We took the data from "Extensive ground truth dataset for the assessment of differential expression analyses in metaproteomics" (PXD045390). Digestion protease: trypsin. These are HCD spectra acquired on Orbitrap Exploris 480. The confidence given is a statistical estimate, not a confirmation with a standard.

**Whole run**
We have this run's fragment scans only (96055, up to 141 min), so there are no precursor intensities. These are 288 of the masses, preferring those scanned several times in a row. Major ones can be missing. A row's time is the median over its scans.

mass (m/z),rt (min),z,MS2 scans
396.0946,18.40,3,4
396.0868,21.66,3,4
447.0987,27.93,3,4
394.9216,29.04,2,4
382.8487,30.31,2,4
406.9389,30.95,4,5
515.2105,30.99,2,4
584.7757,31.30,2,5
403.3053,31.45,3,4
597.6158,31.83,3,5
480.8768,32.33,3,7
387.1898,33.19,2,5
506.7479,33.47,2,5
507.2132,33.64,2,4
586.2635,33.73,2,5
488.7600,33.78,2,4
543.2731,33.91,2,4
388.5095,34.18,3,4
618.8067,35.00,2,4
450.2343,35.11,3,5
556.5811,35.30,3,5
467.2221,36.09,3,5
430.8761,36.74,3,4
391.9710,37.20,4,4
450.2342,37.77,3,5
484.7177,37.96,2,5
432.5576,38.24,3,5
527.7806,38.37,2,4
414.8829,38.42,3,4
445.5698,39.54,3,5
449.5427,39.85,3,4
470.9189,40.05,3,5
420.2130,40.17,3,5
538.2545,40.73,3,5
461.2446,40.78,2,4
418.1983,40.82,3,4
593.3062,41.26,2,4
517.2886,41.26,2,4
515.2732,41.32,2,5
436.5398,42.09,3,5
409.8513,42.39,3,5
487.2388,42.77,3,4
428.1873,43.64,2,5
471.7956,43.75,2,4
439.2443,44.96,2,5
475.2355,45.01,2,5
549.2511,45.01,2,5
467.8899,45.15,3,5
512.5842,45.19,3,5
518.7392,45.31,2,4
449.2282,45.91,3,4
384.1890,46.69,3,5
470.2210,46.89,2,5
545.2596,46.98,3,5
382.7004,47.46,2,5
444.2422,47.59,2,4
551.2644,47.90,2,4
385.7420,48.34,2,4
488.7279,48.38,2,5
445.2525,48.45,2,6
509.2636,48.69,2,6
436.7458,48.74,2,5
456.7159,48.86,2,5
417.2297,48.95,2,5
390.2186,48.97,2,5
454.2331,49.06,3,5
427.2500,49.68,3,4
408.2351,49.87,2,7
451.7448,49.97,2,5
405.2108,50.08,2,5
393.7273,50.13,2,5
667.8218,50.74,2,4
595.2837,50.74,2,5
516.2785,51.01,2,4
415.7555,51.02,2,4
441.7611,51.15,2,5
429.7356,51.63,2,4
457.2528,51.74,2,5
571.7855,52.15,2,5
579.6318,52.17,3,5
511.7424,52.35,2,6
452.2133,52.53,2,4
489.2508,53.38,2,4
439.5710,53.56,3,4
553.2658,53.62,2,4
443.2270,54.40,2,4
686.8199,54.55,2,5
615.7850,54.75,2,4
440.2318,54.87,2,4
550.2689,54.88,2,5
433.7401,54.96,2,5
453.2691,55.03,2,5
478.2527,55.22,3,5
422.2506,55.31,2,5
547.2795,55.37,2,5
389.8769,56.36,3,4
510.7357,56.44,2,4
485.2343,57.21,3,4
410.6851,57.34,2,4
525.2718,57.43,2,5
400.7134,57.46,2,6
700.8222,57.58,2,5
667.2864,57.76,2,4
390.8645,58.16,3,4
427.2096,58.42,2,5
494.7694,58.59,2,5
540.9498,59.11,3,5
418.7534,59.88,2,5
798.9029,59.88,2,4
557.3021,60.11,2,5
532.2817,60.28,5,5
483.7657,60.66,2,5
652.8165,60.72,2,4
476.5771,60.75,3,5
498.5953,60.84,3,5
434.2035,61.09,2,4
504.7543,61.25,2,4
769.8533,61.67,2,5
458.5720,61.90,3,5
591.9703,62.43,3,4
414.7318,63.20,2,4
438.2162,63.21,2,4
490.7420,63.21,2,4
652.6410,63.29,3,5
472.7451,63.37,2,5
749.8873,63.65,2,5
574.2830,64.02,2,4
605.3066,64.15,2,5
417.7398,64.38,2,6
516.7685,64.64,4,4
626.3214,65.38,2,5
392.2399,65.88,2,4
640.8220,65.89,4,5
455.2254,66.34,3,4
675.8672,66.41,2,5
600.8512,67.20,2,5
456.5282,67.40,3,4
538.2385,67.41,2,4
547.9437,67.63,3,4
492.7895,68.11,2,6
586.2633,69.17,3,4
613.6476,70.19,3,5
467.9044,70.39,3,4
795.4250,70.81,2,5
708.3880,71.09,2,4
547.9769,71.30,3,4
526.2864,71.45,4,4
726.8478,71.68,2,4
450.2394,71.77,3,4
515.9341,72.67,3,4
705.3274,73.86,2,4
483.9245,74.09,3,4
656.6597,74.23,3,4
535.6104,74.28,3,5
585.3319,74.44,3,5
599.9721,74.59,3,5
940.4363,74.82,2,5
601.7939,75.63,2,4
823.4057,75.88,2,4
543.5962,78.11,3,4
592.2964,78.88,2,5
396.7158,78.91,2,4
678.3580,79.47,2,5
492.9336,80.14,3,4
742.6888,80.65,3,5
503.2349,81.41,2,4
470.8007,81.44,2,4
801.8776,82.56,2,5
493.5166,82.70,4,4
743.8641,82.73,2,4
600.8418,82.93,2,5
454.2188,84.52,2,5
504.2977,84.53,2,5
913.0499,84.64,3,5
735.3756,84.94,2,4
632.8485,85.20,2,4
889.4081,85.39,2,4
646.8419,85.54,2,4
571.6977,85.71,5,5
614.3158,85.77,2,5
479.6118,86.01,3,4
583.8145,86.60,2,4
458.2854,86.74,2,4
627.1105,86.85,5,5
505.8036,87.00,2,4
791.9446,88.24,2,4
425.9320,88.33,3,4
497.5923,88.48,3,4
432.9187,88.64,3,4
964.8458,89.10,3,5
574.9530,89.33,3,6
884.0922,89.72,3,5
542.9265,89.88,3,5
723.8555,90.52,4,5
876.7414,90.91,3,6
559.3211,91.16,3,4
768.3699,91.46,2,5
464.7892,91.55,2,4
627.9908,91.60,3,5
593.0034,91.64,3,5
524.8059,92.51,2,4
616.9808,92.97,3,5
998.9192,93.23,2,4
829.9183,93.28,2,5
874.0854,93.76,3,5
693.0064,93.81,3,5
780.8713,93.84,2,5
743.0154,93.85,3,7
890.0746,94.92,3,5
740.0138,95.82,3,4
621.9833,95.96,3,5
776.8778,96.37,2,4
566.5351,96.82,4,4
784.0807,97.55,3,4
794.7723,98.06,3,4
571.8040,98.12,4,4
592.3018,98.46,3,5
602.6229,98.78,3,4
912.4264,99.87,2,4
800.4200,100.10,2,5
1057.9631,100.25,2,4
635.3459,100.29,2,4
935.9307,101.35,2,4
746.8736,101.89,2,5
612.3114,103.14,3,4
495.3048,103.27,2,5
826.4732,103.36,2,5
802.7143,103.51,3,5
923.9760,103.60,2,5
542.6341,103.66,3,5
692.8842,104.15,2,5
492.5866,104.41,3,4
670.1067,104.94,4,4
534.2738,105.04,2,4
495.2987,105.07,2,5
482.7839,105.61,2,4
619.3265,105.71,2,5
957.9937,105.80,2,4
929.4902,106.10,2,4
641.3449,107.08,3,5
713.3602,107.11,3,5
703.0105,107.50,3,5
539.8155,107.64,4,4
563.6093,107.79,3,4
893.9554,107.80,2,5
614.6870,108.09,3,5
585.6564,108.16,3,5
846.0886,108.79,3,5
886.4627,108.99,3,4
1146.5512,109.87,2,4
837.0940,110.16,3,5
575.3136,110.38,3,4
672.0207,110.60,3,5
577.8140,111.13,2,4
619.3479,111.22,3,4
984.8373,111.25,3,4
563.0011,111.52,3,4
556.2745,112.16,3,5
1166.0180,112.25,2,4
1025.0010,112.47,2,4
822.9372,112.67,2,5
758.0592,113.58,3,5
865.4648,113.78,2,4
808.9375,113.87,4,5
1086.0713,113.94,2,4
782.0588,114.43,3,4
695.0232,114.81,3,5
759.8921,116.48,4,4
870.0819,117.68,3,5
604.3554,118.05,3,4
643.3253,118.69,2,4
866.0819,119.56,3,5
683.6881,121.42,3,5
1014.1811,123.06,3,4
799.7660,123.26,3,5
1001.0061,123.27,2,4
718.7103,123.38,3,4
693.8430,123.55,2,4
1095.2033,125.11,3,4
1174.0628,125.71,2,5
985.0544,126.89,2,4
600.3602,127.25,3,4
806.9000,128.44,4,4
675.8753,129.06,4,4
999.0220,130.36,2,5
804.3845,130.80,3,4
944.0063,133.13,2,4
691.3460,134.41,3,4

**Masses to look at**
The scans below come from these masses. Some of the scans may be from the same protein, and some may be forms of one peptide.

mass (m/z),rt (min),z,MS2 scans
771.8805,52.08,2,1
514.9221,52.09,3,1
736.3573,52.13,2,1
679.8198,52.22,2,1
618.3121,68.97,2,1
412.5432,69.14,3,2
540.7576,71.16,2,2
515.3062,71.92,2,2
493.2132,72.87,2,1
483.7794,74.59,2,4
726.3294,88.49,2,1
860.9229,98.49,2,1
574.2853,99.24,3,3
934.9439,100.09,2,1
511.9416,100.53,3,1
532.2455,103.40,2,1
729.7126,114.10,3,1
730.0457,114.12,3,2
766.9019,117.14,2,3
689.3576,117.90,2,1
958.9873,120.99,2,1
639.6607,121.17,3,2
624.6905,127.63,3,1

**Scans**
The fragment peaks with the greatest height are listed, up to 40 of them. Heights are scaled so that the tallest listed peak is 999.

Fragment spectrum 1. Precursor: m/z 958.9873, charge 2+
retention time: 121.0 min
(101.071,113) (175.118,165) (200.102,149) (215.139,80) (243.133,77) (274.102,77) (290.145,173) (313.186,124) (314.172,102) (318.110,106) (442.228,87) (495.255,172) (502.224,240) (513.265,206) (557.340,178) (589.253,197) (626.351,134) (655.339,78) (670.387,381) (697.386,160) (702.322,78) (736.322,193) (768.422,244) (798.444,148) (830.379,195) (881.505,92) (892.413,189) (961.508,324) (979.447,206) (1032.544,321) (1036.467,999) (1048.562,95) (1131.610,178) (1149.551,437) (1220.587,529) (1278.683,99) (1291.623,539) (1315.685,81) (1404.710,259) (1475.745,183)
Assignments: y1 = 175.118, y2 = 290.145, y4 = 502.224, y5 = 589.253, y6 = 736.322, y8 = 892.413, y9 = 979.447, y10 = 1036.467, y11 = 1149.551, y12 = 1220.587, y13 = 1291.623, y14 = 1404.710, y15 = 1475.745, b2 = 243.133, b3 = 314.172, b4 = 442.228, b5 = 513.265, b6 = 626.351, b7 = 697.386, b8 = 768.422, b9 = 881.505, b5-H2O = 495.255, a2 = 215.139, internal AQ = 200.102, internal LAQ = 313.186, imm Q = 101.071
Matches: {"ELAQALAAIGSGVFSPDDR": 0.99}
Protein: Alpha-1,4 glucan phosphorylase (glgP, Q1MBT0, Rhizobium johnstonii)

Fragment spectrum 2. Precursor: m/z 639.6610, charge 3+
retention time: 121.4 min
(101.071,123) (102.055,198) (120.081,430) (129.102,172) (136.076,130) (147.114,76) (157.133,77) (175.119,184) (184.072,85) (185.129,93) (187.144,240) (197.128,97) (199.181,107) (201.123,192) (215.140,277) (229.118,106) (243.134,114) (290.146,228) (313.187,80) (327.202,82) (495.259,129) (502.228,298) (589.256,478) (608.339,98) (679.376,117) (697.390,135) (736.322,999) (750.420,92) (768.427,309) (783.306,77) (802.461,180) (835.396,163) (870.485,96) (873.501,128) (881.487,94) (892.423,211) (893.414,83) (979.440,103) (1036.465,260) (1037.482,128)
Same neutral mass as scan 1, at another charge and at about the same time. Recurring here: scan 1's b8, y1, y2, y4, y5, y6, y8 and y10.
Assignments: y1 = 175.119, y2 = 290.146, y4 = 502.228, y5 = 589.256, y6 = 736.322, y7 = 835.396, y8 = 892.423, y10 = 1036.465, b2 = 243.134, b7 = 697.390, b8 = 768.427, b5-H2O = 495.259, b6-H2O = 608.339, b7-H2O = 679.376, b8-H2O = 750.420, a1 = 102.055, a2 = 215.140, internal LA-CO = 157.133, internal LA = 185.129, internal LAQ = 313.187, internal ALAA = 327.202, imm Q = 101.071, imm F = 120.081
Matches: {"ELAQALAAIGSGVFSPDDR": 0.99}
Protein: Alpha-1,4 glucan phosphorylase (glgP, Q1MBT0, Rhizobium johnstonii)

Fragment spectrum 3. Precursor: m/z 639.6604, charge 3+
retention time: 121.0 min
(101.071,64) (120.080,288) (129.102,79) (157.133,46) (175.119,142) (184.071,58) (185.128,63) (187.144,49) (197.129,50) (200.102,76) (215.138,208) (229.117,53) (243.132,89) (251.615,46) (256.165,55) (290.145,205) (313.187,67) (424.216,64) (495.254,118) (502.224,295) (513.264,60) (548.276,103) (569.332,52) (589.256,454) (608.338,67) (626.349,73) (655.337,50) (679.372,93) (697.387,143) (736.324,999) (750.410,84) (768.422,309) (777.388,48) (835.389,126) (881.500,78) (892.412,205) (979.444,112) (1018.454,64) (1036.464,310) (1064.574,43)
The same neutral mass as scan 1, at another charge and at about the same time. The peaks in common include that scan's y1, y2, y4, y5, y6, y8, y9 and y10.
Assignments: y1 = 175.119, y2 = 290.145, y4 = 502.224, y4^2 = 251.615, y5 = 589.256, y6 = 736.324, y7 = 835.389, y8 = 892.412, y9 = 979.444, y10 = 1036.464, b2 = 243.132, b5 = 513.264, b6 = 626.349, b7 = 697.387, b8 = 768.422, b9 = 881.500, y10-H2O = 1018.454, b4-H2O = 424.216, b5-H2O = 495.254, b6-H2O = 608.338, b7-H2O = 679.372, b8-H2O = 750.410, b12-H2O = 1064.574, a2 = 215.138, internal LA-CO = 157.133, internal LA = 185.128, internal AQ = 200.102, internal ALA = 256.165, internal LAQ = 313.187, imm Q = 101.071, imm F = 120.080
Matches: {"ELAQALAAIGSGVFSPDDR": 0.99}
Protein: Alpha-1,4 glucan phosphorylase (glgP, Q1MBT0, Rhizobium johnstonii)

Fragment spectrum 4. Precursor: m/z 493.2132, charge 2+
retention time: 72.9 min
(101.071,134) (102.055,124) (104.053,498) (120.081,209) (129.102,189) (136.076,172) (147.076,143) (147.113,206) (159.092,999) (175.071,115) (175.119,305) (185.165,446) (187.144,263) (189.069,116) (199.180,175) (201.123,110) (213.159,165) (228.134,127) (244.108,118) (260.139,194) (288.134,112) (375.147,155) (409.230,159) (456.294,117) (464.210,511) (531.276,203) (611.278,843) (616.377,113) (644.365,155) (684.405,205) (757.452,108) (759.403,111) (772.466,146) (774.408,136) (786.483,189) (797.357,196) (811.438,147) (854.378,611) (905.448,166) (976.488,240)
Assignments: y1 = 175.119, y4 = 464.210, y5 = 611.278, y6 = 797.357, y7 = 854.378, b2 = 189.069, b3 = 375.147, internal SS-CO = 147.076, internal SS = 175.071, internal GW = 244.108, imm M = 104.053, imm F = 120.081, imm W = 159.092
Matches: {"MGWFSSDR": 0.99}
Protein: Alpha-1,4 glucan phosphorylase (glgP, Q1MBT0, Rhizobium johnstonii)

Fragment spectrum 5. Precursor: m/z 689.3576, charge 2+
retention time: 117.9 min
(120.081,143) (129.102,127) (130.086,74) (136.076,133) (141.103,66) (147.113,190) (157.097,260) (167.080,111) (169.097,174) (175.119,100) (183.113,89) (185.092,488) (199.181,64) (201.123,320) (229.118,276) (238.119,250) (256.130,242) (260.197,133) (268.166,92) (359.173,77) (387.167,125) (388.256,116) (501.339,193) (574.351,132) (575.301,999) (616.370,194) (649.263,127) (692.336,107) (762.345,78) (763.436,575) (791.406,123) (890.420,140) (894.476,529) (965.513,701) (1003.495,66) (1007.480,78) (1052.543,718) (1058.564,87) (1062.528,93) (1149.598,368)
Assignments: y1 = 147.113, y2 = 260.197, y3 = 388.256, y4 = 501.339, y5 = 616.370, y6 = 763.436, y7 = 894.476, y8 = 965.513, y9 = 1052.543, y10 = 1149.598, y10^2 = 575.301, b2 = 229.118, b7 = 762.345, y1-H2O = 129.102, y1-NH3 = 130.086, a2 = 201.123, internal PS-CO = 157.097, internal PS-H2O = 167.080, internal PS = 185.092, internal PSA-H2O = 238.119, internal PSA = 256.130, internal PSAM = 387.167, internal PSAMFD = 649.263, imm F = 120.081
Matches: {"LDPSAMFDIQIK": 0.99}
Protein: Alpha-1,4 glucan phosphorylase (glgP, Q1MBT0, Rhizobium johnstonii)

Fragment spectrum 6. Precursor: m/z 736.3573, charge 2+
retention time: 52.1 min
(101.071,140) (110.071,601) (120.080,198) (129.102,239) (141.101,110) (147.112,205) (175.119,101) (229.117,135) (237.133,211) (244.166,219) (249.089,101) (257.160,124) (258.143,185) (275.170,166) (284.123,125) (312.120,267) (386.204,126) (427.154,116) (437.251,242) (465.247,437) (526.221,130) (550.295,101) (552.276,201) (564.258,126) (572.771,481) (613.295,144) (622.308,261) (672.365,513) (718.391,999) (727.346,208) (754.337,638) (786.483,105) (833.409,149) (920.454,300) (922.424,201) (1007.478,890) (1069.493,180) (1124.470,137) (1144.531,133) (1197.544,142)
Assignments: y1 = 147.112, y2 = 275.170, y4 = 550.295, y6 = 718.391, y7 = 833.409, y8 = 920.454, y9 = 1007.478, y10 = 1144.531, y10^2 = 572.771, y11^2 = 622.308, b2 = 229.117, b4 = 465.247, b5 = 552.276, b7 = 754.337, b9 = 922.424, b10 = 1069.493, b11 = 1197.544, y1-H2O = 129.102, y2-H2O = 257.160, y2-NH3 = 258.143, y3-NH3 = 386.204, y10-NH3^2 = 564.258, y11-H2O^2 = 613.295, a4 = 437.251, p-H2O^2 = 727.346, internal VH = 237.133, internal DPA = 284.123, internal HSSD = 427.154, imm Q = 101.071, imm H = 110.071, imm F = 120.080
Matches: {"LDVHSSDPAFQQK": 0.99}
Protein: Alpha-1,4 glucan phosphorylase (glgP, Q1MBT0, Rhizobium johnstonii)

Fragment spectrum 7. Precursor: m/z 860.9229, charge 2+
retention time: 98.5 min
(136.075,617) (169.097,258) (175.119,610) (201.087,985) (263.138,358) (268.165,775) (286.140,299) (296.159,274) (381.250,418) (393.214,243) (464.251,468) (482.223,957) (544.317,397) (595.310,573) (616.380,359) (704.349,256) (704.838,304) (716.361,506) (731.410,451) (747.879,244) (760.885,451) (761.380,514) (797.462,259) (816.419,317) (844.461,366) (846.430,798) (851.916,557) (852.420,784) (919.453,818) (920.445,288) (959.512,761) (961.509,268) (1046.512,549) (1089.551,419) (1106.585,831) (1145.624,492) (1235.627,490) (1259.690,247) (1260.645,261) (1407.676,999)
Assignments: y1 = 175.119, y5 = 616.380, y6 = 731.410, y7 = 846.430, y8 = 959.512, y9 = 1106.585, y10 = 1235.627, y12 = 1407.676, y12^2 = 704.349, y13^2 = 760.885, b2 = 201.087, y9-NH3 = 1089.551, b3-H2O = 296.159, p-H2O^2 = 851.916, p-NH3^2 = 852.420, internal IGD = 286.140, y13^2 isotope = 761.380
Matches: {"EAIGDEFLDDAEKLR": 0.99}
Protein: Alpha-1,4 glucan phosphorylase (glgP, Q1MBT0, Rhizobium johnstonii)

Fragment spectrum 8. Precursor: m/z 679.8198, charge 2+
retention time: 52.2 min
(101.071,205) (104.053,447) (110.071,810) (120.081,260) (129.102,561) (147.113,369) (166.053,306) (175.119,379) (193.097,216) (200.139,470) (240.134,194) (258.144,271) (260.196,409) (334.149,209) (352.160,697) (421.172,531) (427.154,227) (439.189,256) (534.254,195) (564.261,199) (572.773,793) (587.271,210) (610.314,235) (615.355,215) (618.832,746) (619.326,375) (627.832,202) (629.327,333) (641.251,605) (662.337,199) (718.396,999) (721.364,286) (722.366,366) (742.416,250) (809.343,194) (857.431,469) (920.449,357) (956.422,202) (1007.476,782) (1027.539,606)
Relative to scan 6, this peptide measures about 113.08 Da lighter. Shared peaks include scan 6's y1, y6, y8, y9 and y10^2. Moved by the same mass: scan 6's b7 to 641.251 (b6 here), b9 to 809.343 (b8 here), b10 to 956.422 (b9 here).
Assignments: y1 = 147.113, y6 = 718.396, y8 = 920.449, y9 = 1007.476, y10^2 = 572.773, b3 = 352.160, b4 = 439.189, b6 = 641.251, b8 = 809.343, b9 = 956.422, y1-H2O = 129.102, y2-NH3 = 258.144, y10-NH3^2 = 564.261, b3-H2O = 334.149, internal HSSD = 427.154, imm Q = 101.071, imm H = 110.071, imm F = 120.081
Matches: {"DVHSSDPAFQQK": 0.99}
Protein: Alpha-1,4 glucan phosphorylase (glgP, Q1MBT0, Rhizobium johnstonii)

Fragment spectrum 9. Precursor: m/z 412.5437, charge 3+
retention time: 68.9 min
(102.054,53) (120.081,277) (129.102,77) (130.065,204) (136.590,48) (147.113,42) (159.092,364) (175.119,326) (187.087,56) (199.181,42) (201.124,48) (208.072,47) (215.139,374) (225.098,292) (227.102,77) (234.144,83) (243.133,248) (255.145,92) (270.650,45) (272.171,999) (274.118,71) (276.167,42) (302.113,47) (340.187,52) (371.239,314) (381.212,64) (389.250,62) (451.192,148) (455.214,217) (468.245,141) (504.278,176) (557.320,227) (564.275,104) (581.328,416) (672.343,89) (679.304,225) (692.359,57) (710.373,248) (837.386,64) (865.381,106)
Assignments: y1 = 175.119, y2 = 272.171, y2^2 = 136.590, y3 = 371.239, y4 = 557.320, y5 = 672.343, b2 = 225.098, b4 = 451.192, b5 = 564.275, b6 = 679.304, b7 = 865.381, y2-NH3 = 255.145, y4-NH3^2 = 270.650, a7 = 837.386, internal EL-CO = 215.139, internal PE = 227.102, internal EL = 243.133, internal DW-CO = 274.118, internal DW = 302.113, internal PEL = 340.187, internal PELD = 455.214, imm E = 102.054, imm W = 159.092
Matches: {"SHPELDWVPR": 0.99}
Protein: Alpha-1,4 glucan phosphorylase (glgP, Q1MBT0, Rhizobium johnstonii)

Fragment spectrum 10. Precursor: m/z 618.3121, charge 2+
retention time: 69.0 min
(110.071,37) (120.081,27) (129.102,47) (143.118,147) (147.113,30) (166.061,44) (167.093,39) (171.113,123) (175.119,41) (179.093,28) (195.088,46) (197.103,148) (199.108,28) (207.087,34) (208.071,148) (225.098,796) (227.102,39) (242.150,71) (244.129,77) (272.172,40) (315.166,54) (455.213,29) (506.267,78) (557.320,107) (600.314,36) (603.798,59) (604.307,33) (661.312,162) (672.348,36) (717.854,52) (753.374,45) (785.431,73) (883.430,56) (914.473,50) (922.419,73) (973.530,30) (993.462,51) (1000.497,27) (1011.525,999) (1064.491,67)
The same neutral mass as scan 9, at another charge and at about the same time. Recurring here: scan 9's b2, y1, y2, y4 and y5.
Assignments: y1 = 175.119, y2 = 272.172, y4 = 557.320, y5 = 672.348, y6 = 785.431, y7 = 914.473, y8 = 1011.525, y8^2 = 506.267, b2 = 225.098, b2-H2O = 207.087, a2 = 197.103, internal PE-CO = 199.108, internal PE = 227.102, internal PELD = 455.213, imm H = 110.071
Matches: {"SHPELDWVPR": 0.99}
Protein: Alpha-1,4 glucan phosphorylase (glgP, Q1MBT0, Rhizobium johnstonii)

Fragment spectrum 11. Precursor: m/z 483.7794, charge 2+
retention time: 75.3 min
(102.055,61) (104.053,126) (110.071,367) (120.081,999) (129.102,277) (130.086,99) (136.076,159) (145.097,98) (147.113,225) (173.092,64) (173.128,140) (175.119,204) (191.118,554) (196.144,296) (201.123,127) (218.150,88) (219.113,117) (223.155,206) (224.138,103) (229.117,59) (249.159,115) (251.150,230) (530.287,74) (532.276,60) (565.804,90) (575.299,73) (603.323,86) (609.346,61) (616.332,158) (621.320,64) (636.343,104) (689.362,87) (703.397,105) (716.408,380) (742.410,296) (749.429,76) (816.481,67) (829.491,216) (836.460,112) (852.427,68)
Assignments: no assignments
Matches: unassigned

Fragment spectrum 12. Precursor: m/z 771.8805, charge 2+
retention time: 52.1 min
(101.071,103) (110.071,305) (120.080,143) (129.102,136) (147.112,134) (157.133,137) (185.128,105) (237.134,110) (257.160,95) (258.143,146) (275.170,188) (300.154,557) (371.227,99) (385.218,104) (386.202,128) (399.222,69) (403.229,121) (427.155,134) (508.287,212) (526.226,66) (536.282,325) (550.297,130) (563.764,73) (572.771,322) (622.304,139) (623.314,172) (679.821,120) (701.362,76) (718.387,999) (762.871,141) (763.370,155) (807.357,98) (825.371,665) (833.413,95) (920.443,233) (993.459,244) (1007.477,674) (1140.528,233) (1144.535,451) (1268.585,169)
Compared with scan 6, this peptide measures about 71.05 Da heavier. Shared peaks include that scan's y4, y6, y7, y8, y9, y10, y10^2 and y11^2. Moved by the same mass: that scan's b2 to 300.154 (b3 here), b4 to 536.282 (b5 here), b5 to 623.314 (b6 here), b7 to 825.371 (b8 here), b9 to 993.459 (b10 here).
Assignments: y1 = 147.112, y2 = 275.170, y3 = 403.229, y4 = 550.297, y6 = 718.387, y7 = 833.413, y8 = 920.443, y9 = 1007.477, y10 = 1144.535, y10^2 = 572.771, y11^2 = 622.304, y12^2 = 679.821, b2 = 185.128, b3 = 300.154, b4 = 399.222, b5 = 536.282, b6 = 623.314, b8 = 825.371, b10 = 993.459, b11 = 1140.528, b12 = 1268.585, y1-H2O = 129.102, y2-H2O = 257.160, y2-NH3 = 258.143, y3-H2O = 385.218, y3-NH3 = 386.202, y6-NH3 = 701.362, y10-H2O^2 = 563.764, b8-H2O = 807.357, a2 = 157.133, a4 = 371.227, a5 = 508.287, p-H2O^2 = 762.871, p-NH3^2 = 763.370, internal VH = 237.134, internal HSSD = 427.155, imm Q = 101.071, imm H = 110.071, imm F = 120.080
Matches: {"ALDVHSSDPAFQQK": 0.99}
Protein: Alpha-1,4 glucan phosphorylase (glgP, Q1MBT0, Rhizobium johnstonii)

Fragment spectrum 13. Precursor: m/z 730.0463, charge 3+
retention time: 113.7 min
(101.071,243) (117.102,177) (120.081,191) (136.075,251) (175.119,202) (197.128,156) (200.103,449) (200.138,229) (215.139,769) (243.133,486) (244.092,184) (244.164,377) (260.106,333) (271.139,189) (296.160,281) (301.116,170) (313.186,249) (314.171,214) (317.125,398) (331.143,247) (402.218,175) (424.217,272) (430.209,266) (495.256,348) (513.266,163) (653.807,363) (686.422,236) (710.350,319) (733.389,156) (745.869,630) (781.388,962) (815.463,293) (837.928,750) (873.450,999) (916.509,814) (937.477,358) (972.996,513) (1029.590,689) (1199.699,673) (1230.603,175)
Assignments: y1 = 175.119, y7^2 = 430.209, y12^2 = 653.807, y13^2 = 710.350, y14^2 = 745.869, y15^2 = 781.388, y16^2 = 837.928, y17^2 = 873.450, y18^2 = 937.477, y19^2 = 972.996, b2 = 243.133, b3 = 314.171, b5 = 513.266, b3-H2O = 296.160, b4-H2O = 424.217, b5-H2O = 495.256, a2 = 215.139, internal AQ = 200.103, internal AQA = 271.139, internal LAQ = 313.186, imm Q = 101.071, imm F = 120.081
Matches: {"ELAQALAAIGSGVFSPDDRNR as its M+1 isotope": 0.99}
Protein: Alpha-1,4 glucan phosphorylase (glgP, Q1MBT0, Rhizobium johnstonii)

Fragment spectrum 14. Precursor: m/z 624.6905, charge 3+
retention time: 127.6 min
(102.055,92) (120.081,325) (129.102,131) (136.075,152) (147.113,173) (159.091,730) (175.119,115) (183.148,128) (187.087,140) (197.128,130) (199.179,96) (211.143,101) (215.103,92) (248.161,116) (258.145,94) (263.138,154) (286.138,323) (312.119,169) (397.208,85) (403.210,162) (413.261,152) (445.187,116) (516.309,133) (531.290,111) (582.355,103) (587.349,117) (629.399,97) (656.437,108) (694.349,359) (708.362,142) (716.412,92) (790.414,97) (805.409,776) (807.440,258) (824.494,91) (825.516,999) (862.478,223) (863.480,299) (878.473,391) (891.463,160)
Assignments: y1 = 175.119, y4 = 531.290, y5 = 694.349, y6 = 807.440, y7 = 878.473, b5 = 582.355, b7 = 824.494, y6-NH3 = 790.414, imm E = 102.055, imm Y = 136.075
Matches: {"QLLNIIEAVALYDQIR": 0.90}
Protein: Alpha-1,4 glucan phosphorylase (glgP, Q1MBT0, Rhizobium johnstonii)

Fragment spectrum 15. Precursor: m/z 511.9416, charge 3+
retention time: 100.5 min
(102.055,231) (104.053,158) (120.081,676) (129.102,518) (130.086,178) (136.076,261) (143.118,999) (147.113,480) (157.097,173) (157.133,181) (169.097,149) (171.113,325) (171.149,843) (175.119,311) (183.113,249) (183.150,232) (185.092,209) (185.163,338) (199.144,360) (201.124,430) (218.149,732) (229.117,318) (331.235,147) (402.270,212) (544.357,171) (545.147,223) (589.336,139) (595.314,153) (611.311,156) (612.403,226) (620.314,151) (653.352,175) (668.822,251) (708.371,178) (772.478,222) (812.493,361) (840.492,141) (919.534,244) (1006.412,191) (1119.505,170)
Against scan 5, the neutral mass is about 156.10 Da heavier. The peaks in common include scan 5's b2. Shifted by that mass, divided by the ion's charge: scan 5's y3 to 544.357 (y4 here), y6 to 919.534 (y7 here), y10^2 to 653.352 (y11^2 here).
Assignments: y1 = 175.119, y4 = 544.357, y7 = 919.534, y11^2 = 653.352, b2 = 229.117, a2 = 201.124, imm M = 104.053, imm F = 120.081
Matches: {"LDPSAMFDIQIKR": 0.90}
Protein: Alpha-1,4 glucan phosphorylase (glgP, Q1MBT0, Rhizobium johnstonii)

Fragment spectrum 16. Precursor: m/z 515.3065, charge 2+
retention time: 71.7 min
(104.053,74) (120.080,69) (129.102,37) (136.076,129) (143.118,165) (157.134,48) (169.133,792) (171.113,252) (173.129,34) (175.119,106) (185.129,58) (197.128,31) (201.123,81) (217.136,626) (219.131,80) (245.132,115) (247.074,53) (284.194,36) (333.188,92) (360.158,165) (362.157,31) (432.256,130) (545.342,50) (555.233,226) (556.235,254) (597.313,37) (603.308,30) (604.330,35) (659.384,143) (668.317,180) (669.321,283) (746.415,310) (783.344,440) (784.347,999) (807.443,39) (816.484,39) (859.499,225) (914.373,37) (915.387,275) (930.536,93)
Assignments: y1 = 175.119, y3 = 333.188, y4 = 432.256, y5 = 545.342, y6 = 659.384, y7 = 746.415, y8 = 859.499, y9 = 930.536, b2 = 171.113, b3 = 284.194, a2 = 143.118
Matches: {"VALSNLVASR": 0.99}
Protein: Alpha-1,4 glucan phosphorylase (glgP, Q1MBT0, Rhizobium johnstonii)
Likely co-fragmented peptide: LMDIGC[+57.0215]YR, charge 2, m/z 514.24; its peaks: b2 = 245.132, b3 = 360.158, y4 = 555.233, y5 = 668.317, y6 = 783.344

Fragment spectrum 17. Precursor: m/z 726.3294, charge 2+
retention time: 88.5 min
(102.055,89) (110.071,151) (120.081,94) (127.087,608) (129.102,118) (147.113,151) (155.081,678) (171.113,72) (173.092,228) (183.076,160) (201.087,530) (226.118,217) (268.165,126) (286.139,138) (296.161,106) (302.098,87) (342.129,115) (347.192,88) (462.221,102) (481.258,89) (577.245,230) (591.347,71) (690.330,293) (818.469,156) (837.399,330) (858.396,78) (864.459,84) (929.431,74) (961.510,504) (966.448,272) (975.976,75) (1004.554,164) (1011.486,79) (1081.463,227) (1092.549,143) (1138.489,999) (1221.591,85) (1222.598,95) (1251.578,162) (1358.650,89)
Relative to scan 7, this peptide measures about 269.19 Da lighter. Shared peaks include scan 7's b2. Moved by the same mass: that scan's y5 to 347.192 (y3 here), y6 to 462.221 (y4 here), y7 to 577.245 (y5 here), y8 to 690.330 (y6 here), y9 to 837.399 (y7 here).
Assignments: y1 = 147.113, y3 = 347.192, y4 = 462.221, y5 = 577.245, y6 = 690.330, y7 = 837.399, y8 = 966.448, y9 = 1081.463, y10 = 1138.489, y11 = 1251.578, b2 = 201.087, y1-H2O = 129.102, b2-H2O = 183.076, b3-H2O = 296.161, a1 = 102.055, a2 = 173.092, internal IG = 171.113, internal IGD = 286.139, internal GDE = 302.098, imm F = 120.081
Matches: {"EAIGDEFLDDAEK": 0.99}
Protein: Alpha-1,4 glucan phosphorylase (glgP, Q1MBT0, Rhizobium johnstonii)
Likely co-fragmented peptide: GPASEVYLHEMPGGQFTNLK, charge 3, m/z 725.69; its peaks: b2 = 155.081, b3 = 226.118, y8 = 864.459, y9 = 961.510, y10 = 1092.549, y11 = 1221.591, y12 = 1358.650

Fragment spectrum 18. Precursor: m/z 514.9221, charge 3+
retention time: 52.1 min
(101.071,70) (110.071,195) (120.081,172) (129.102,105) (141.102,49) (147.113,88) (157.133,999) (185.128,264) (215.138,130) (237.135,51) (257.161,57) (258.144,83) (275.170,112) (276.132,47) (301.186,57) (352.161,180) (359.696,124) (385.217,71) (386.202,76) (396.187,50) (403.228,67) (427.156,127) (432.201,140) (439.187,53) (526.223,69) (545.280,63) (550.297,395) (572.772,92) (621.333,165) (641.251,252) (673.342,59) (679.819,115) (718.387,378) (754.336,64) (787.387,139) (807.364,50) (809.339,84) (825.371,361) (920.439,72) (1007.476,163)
Same neutral mass as scan 12, at another charge and at about the same time. Shared peaks include that scan's y2, y3, y4, y6, y8, y9, y10^2 and y12^2.
Assignments: y1 = 147.113, y2 = 275.170, y3 = 403.228, y4 = 550.297, y5 = 621.333, y6 = 718.387, y6^2 = 359.696, y8 = 920.439, y9 = 1007.476, y10^2 = 572.772, y12^2 = 679.819, b2 = 185.128, b8 = 825.371, y1-H2O = 129.102, y2-H2O = 257.161, y2-NH3 = 258.144, y3-H2O = 385.217, y3-NH3 = 386.202, b8-H2O = 807.364, a2 = 157.133, internal VH = 237.135, internal FQ = 276.132, internal DVH = 352.161, internal HSSD = 427.156, imm Q = 101.071, imm H = 110.071, imm F = 120.081
Matches: {"ALDVHSSDPAFQQK": 0.99}
Protein: Alpha-1,4 glucan phosphorylase (glgP, Q1MBT0, Rhizobium johnstonii)

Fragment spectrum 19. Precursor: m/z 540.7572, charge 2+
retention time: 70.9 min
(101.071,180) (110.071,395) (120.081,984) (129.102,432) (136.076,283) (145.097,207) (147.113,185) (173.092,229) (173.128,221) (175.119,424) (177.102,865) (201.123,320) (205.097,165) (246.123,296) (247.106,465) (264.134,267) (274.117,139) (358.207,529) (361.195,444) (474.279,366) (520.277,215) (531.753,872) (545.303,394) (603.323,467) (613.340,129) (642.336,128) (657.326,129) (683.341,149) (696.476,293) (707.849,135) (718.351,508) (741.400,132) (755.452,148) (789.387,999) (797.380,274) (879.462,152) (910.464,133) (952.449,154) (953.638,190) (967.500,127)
Assignments: y1 = 175.119, y2 = 361.195, y3 = 474.279, y4 = 603.323, y5 = 718.351, y6 = 789.387, y7 = 952.449, b2-H2O = 274.117, a1 = 101.071, a2 = 264.134, p-H2O^2 = 531.753, imm Y = 136.076
Matches: {"QYADEIWR": 0.99}
Protein: Alpha-1,4 glucan phosphorylase (glgP, Q1MBT0, Rhizobium johnstonii)

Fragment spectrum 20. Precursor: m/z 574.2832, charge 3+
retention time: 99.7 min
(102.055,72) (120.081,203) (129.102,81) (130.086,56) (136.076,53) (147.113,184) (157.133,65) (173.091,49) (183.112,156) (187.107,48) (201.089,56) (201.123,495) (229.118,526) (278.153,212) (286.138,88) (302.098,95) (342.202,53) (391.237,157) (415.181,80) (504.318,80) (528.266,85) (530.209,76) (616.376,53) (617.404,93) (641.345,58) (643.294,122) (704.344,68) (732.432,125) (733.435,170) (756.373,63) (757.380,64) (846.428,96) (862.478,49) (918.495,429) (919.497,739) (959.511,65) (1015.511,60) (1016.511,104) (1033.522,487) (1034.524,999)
Same neutral mass as scan 7, at another charge. Recurring here: that scan's b2, y5, y7, y8 and y12^2.
Assignments: y5 = 616.376, y7 = 846.428, y8 = 959.511, y12^2 = 704.344, b2 = 201.089, a1 = 102.055, a2 = 173.091, imm F = 120.081
Matches: {"EAIGDEFLDDAEKLR": 0.90}
Protein: Alpha-1,4 glucan phosphorylase (glgP, Q1MBT0, Rhizobium johnstonii)
Likely co-fragmented peptide: IDGEDLLIMK, charge 2, m/z 573.81; its peaks: y1 = 147.113, b2 = 229.118, y2 = 278.153, b3 = 286.138, y3 = 391.237, b4 = 415.181, y4 = 504.318, b5 = 530.209, y5 = 617.404, b6 = 643.294, y6 = 732.432, b7 = 756.373, y8 = 918.495, y9 = 1033.522

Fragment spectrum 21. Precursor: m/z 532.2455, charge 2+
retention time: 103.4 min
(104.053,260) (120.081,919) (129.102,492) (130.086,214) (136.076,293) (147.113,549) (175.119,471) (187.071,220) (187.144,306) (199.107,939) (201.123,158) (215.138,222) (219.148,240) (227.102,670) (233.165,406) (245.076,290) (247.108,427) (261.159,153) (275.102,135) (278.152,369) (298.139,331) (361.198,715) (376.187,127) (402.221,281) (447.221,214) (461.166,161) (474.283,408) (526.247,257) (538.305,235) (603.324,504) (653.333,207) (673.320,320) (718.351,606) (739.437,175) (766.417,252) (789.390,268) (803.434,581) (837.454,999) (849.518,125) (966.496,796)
Relative to scan 19, the neutral mass is about 17.02 Da lighter. Recurring here: scan 19's y1, y2, y3, y4, y5 and y6.
Assignments: y1 = 175.119, y2 = 361.198, y3 = 474.283, y4 = 603.324, y5 = 718.351, y6 = 789.390, b2 = 275.102, b4 = 461.166, a2 = 247.108, imm Y = 136.076
Matches: {"[-17.0265]-QYADEIWR": 0.99}
Protein: Alpha-1,4 glucan phosphorylase (glgP, Q1MBT0, Rhizobium johnstonii)

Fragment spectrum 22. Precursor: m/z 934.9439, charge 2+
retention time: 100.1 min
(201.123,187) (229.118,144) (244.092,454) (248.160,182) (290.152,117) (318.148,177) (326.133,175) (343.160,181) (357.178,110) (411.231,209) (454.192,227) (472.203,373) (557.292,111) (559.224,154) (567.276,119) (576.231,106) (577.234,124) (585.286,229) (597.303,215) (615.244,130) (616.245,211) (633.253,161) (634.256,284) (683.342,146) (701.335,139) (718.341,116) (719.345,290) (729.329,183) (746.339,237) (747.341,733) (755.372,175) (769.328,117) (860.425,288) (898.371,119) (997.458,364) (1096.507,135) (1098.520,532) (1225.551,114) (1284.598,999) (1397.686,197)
Assignments: y2 = 248.160, y4 = 597.303, y6 = 755.372, y9 = 1098.520, y10 = 1284.598, y11 = 1397.686, b2 = 229.118, b4 = 472.203, b5 = 585.286, b3-H2O = 326.133, b4-H2O = 454.192, b5-H2O = 567.276, b9-H2O = 1096.507, a2 = 201.123, a5 = 557.292, internal DQ = 244.092, internal VDQ = 343.160, internal DQI = 357.178
Matches: {"EVDQIWTNQSAWYTK": 0.99}
Protein: Alpha-1,4 glucan phosphorylase (glgP, Q1MBT0, Rhizobium johnstonii)

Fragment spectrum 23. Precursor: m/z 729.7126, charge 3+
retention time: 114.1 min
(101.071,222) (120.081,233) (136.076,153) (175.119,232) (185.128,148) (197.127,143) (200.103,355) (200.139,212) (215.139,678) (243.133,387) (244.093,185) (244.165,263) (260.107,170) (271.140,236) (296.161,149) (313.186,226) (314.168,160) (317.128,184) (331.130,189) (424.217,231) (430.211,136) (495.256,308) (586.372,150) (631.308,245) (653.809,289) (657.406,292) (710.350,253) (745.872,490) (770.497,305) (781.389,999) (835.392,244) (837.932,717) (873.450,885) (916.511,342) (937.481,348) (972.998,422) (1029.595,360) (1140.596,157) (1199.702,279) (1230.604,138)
Compared with scan 1, this peptide measures about 270.16 Da heavier. Shared peaks include scan 1's b2, b3 and y1.
Assignments: y1 = 175.119, y12^2 = 653.809, y13^2 = 710.350, y14^2 = 745.872, y15^2 = 781.389, y16^2 = 837.932, y17^2 = 873.450, y18^2 = 937.481, y19^2 = 972.998, b2 = 243.133, b3 = 314.168, b3-H2O = 296.161, b4-H2O = 424.217, b5-H2O = 495.256, a2 = 215.139, internal LA = 185.128, internal AQ = 200.103, internal AQA = 271.140, internal LAQ = 313.186, imm Q = 101.071, imm F = 120.081
Matches: {"ELAQALAAIGSGVFSPDDRNR": 0.99}
Protein: Alpha-1,4 glucan phosphorylase (glgP, Q1MBT0, Rhizobium johnstonii)

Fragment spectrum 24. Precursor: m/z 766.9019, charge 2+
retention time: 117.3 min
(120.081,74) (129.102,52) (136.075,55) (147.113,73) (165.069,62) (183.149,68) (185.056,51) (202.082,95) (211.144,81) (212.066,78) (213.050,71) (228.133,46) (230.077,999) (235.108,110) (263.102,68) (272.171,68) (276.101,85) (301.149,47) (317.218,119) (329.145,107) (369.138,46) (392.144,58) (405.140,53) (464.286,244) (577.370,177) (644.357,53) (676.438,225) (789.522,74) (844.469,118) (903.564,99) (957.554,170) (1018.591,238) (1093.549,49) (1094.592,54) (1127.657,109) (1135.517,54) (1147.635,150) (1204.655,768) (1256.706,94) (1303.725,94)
Assignments: y1 = 147.113, y3 = 317.218, y4 = 464.286, y5 = 577.370, y6 = 676.438, y7 = 789.522, y8 = 903.564, y9 = 1018.591, y10 = 1147.635, y11 = 1204.655, y12 = 1303.725, b2 = 230.077, b3 = 329.145, y1-H2O = 129.102, b2-H2O = 212.066, b2-NH3 = 213.050, b4-NH3 = 369.138, a2 = 202.082, a3 = 301.149, internal NI = 228.133, imm F = 120.081
Matches: {"DNVGEDNIVIFGLK": 0.99}
Protein: Alpha-1,4 glucan phosphorylase (glgP, Q1MBT0, Rhizobium johnstonii)
Likely co-fragmented peptide: M[+15.9949]QEGILSLMQLPR, charge 2, m/z 766.40; its peaks: y2 = 272.171, b2 = 276.101, b3 = 405.140, y5 = 644.357, y7 = 844.469, y8 = 957.554, y10 = 1127.657, y11 = 1256.706

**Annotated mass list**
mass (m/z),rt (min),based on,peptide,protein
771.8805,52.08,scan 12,ALDVHSSDPAFQQK,glgP
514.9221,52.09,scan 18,ALDVHSSDPAFQQK,glgP
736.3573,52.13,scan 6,LDVHSSDPAFQQK,glgP
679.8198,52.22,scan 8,DVHSSDPAFQQK,glgP
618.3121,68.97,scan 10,SHPELDWVPR,glgP
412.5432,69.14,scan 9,SHPELDWVPR,glgP
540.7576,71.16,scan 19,QYADEIWR,glgP
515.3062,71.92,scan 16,VALSNLVASR,glgP
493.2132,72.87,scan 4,MGWFSSDR,glgP
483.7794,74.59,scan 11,unlabelled,-
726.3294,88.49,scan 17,EAIGDEFLDDAEK,glgP
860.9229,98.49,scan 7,EAIGDEFLDDAEKLR,glgP
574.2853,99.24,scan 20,EAIGDEFLDDAEKLR,glgP
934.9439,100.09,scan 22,EVDQIWTNQSAWYTK,glgP
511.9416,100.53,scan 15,LDPSAMFDIQIKR,glgP
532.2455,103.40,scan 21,[-17.0265]-QYADEIWR,glgP
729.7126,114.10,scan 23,ELAQALAAIGSGVFSPDDRNR,glgP
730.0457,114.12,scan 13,ELAQALAAIGSGVFSPDDRNR as its M+1 isotope,glgP
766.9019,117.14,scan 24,DNVGEDNIVIFGLK,glgP
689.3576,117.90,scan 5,LDPSAMFDIQIK,glgP
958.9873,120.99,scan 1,ELAQALAAIGSGVFSPDDR,glgP
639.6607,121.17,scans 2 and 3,ELAQALAAIGSGVFSPDDR,glgP
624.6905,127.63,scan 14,QLLNIIEAVALYDQIR,glgP

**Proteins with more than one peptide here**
- Scans 1, 2, 3, 4, 5, 6, 7, 8, 9, 10, 12, 13, 14, 15, 16, 17, 18, 19, 20, 21, 22, 23 and 24: 16 peptides of Alpha-1,4 glucan phosphorylase (glgP, Q1MBT0, Rhizobium johnstonii). These scans cover residues 497-525, 535-544, 549-561, 568-593, 693-706, 729-749, 778-792, 800-807 and 811-818 of its 820 residues.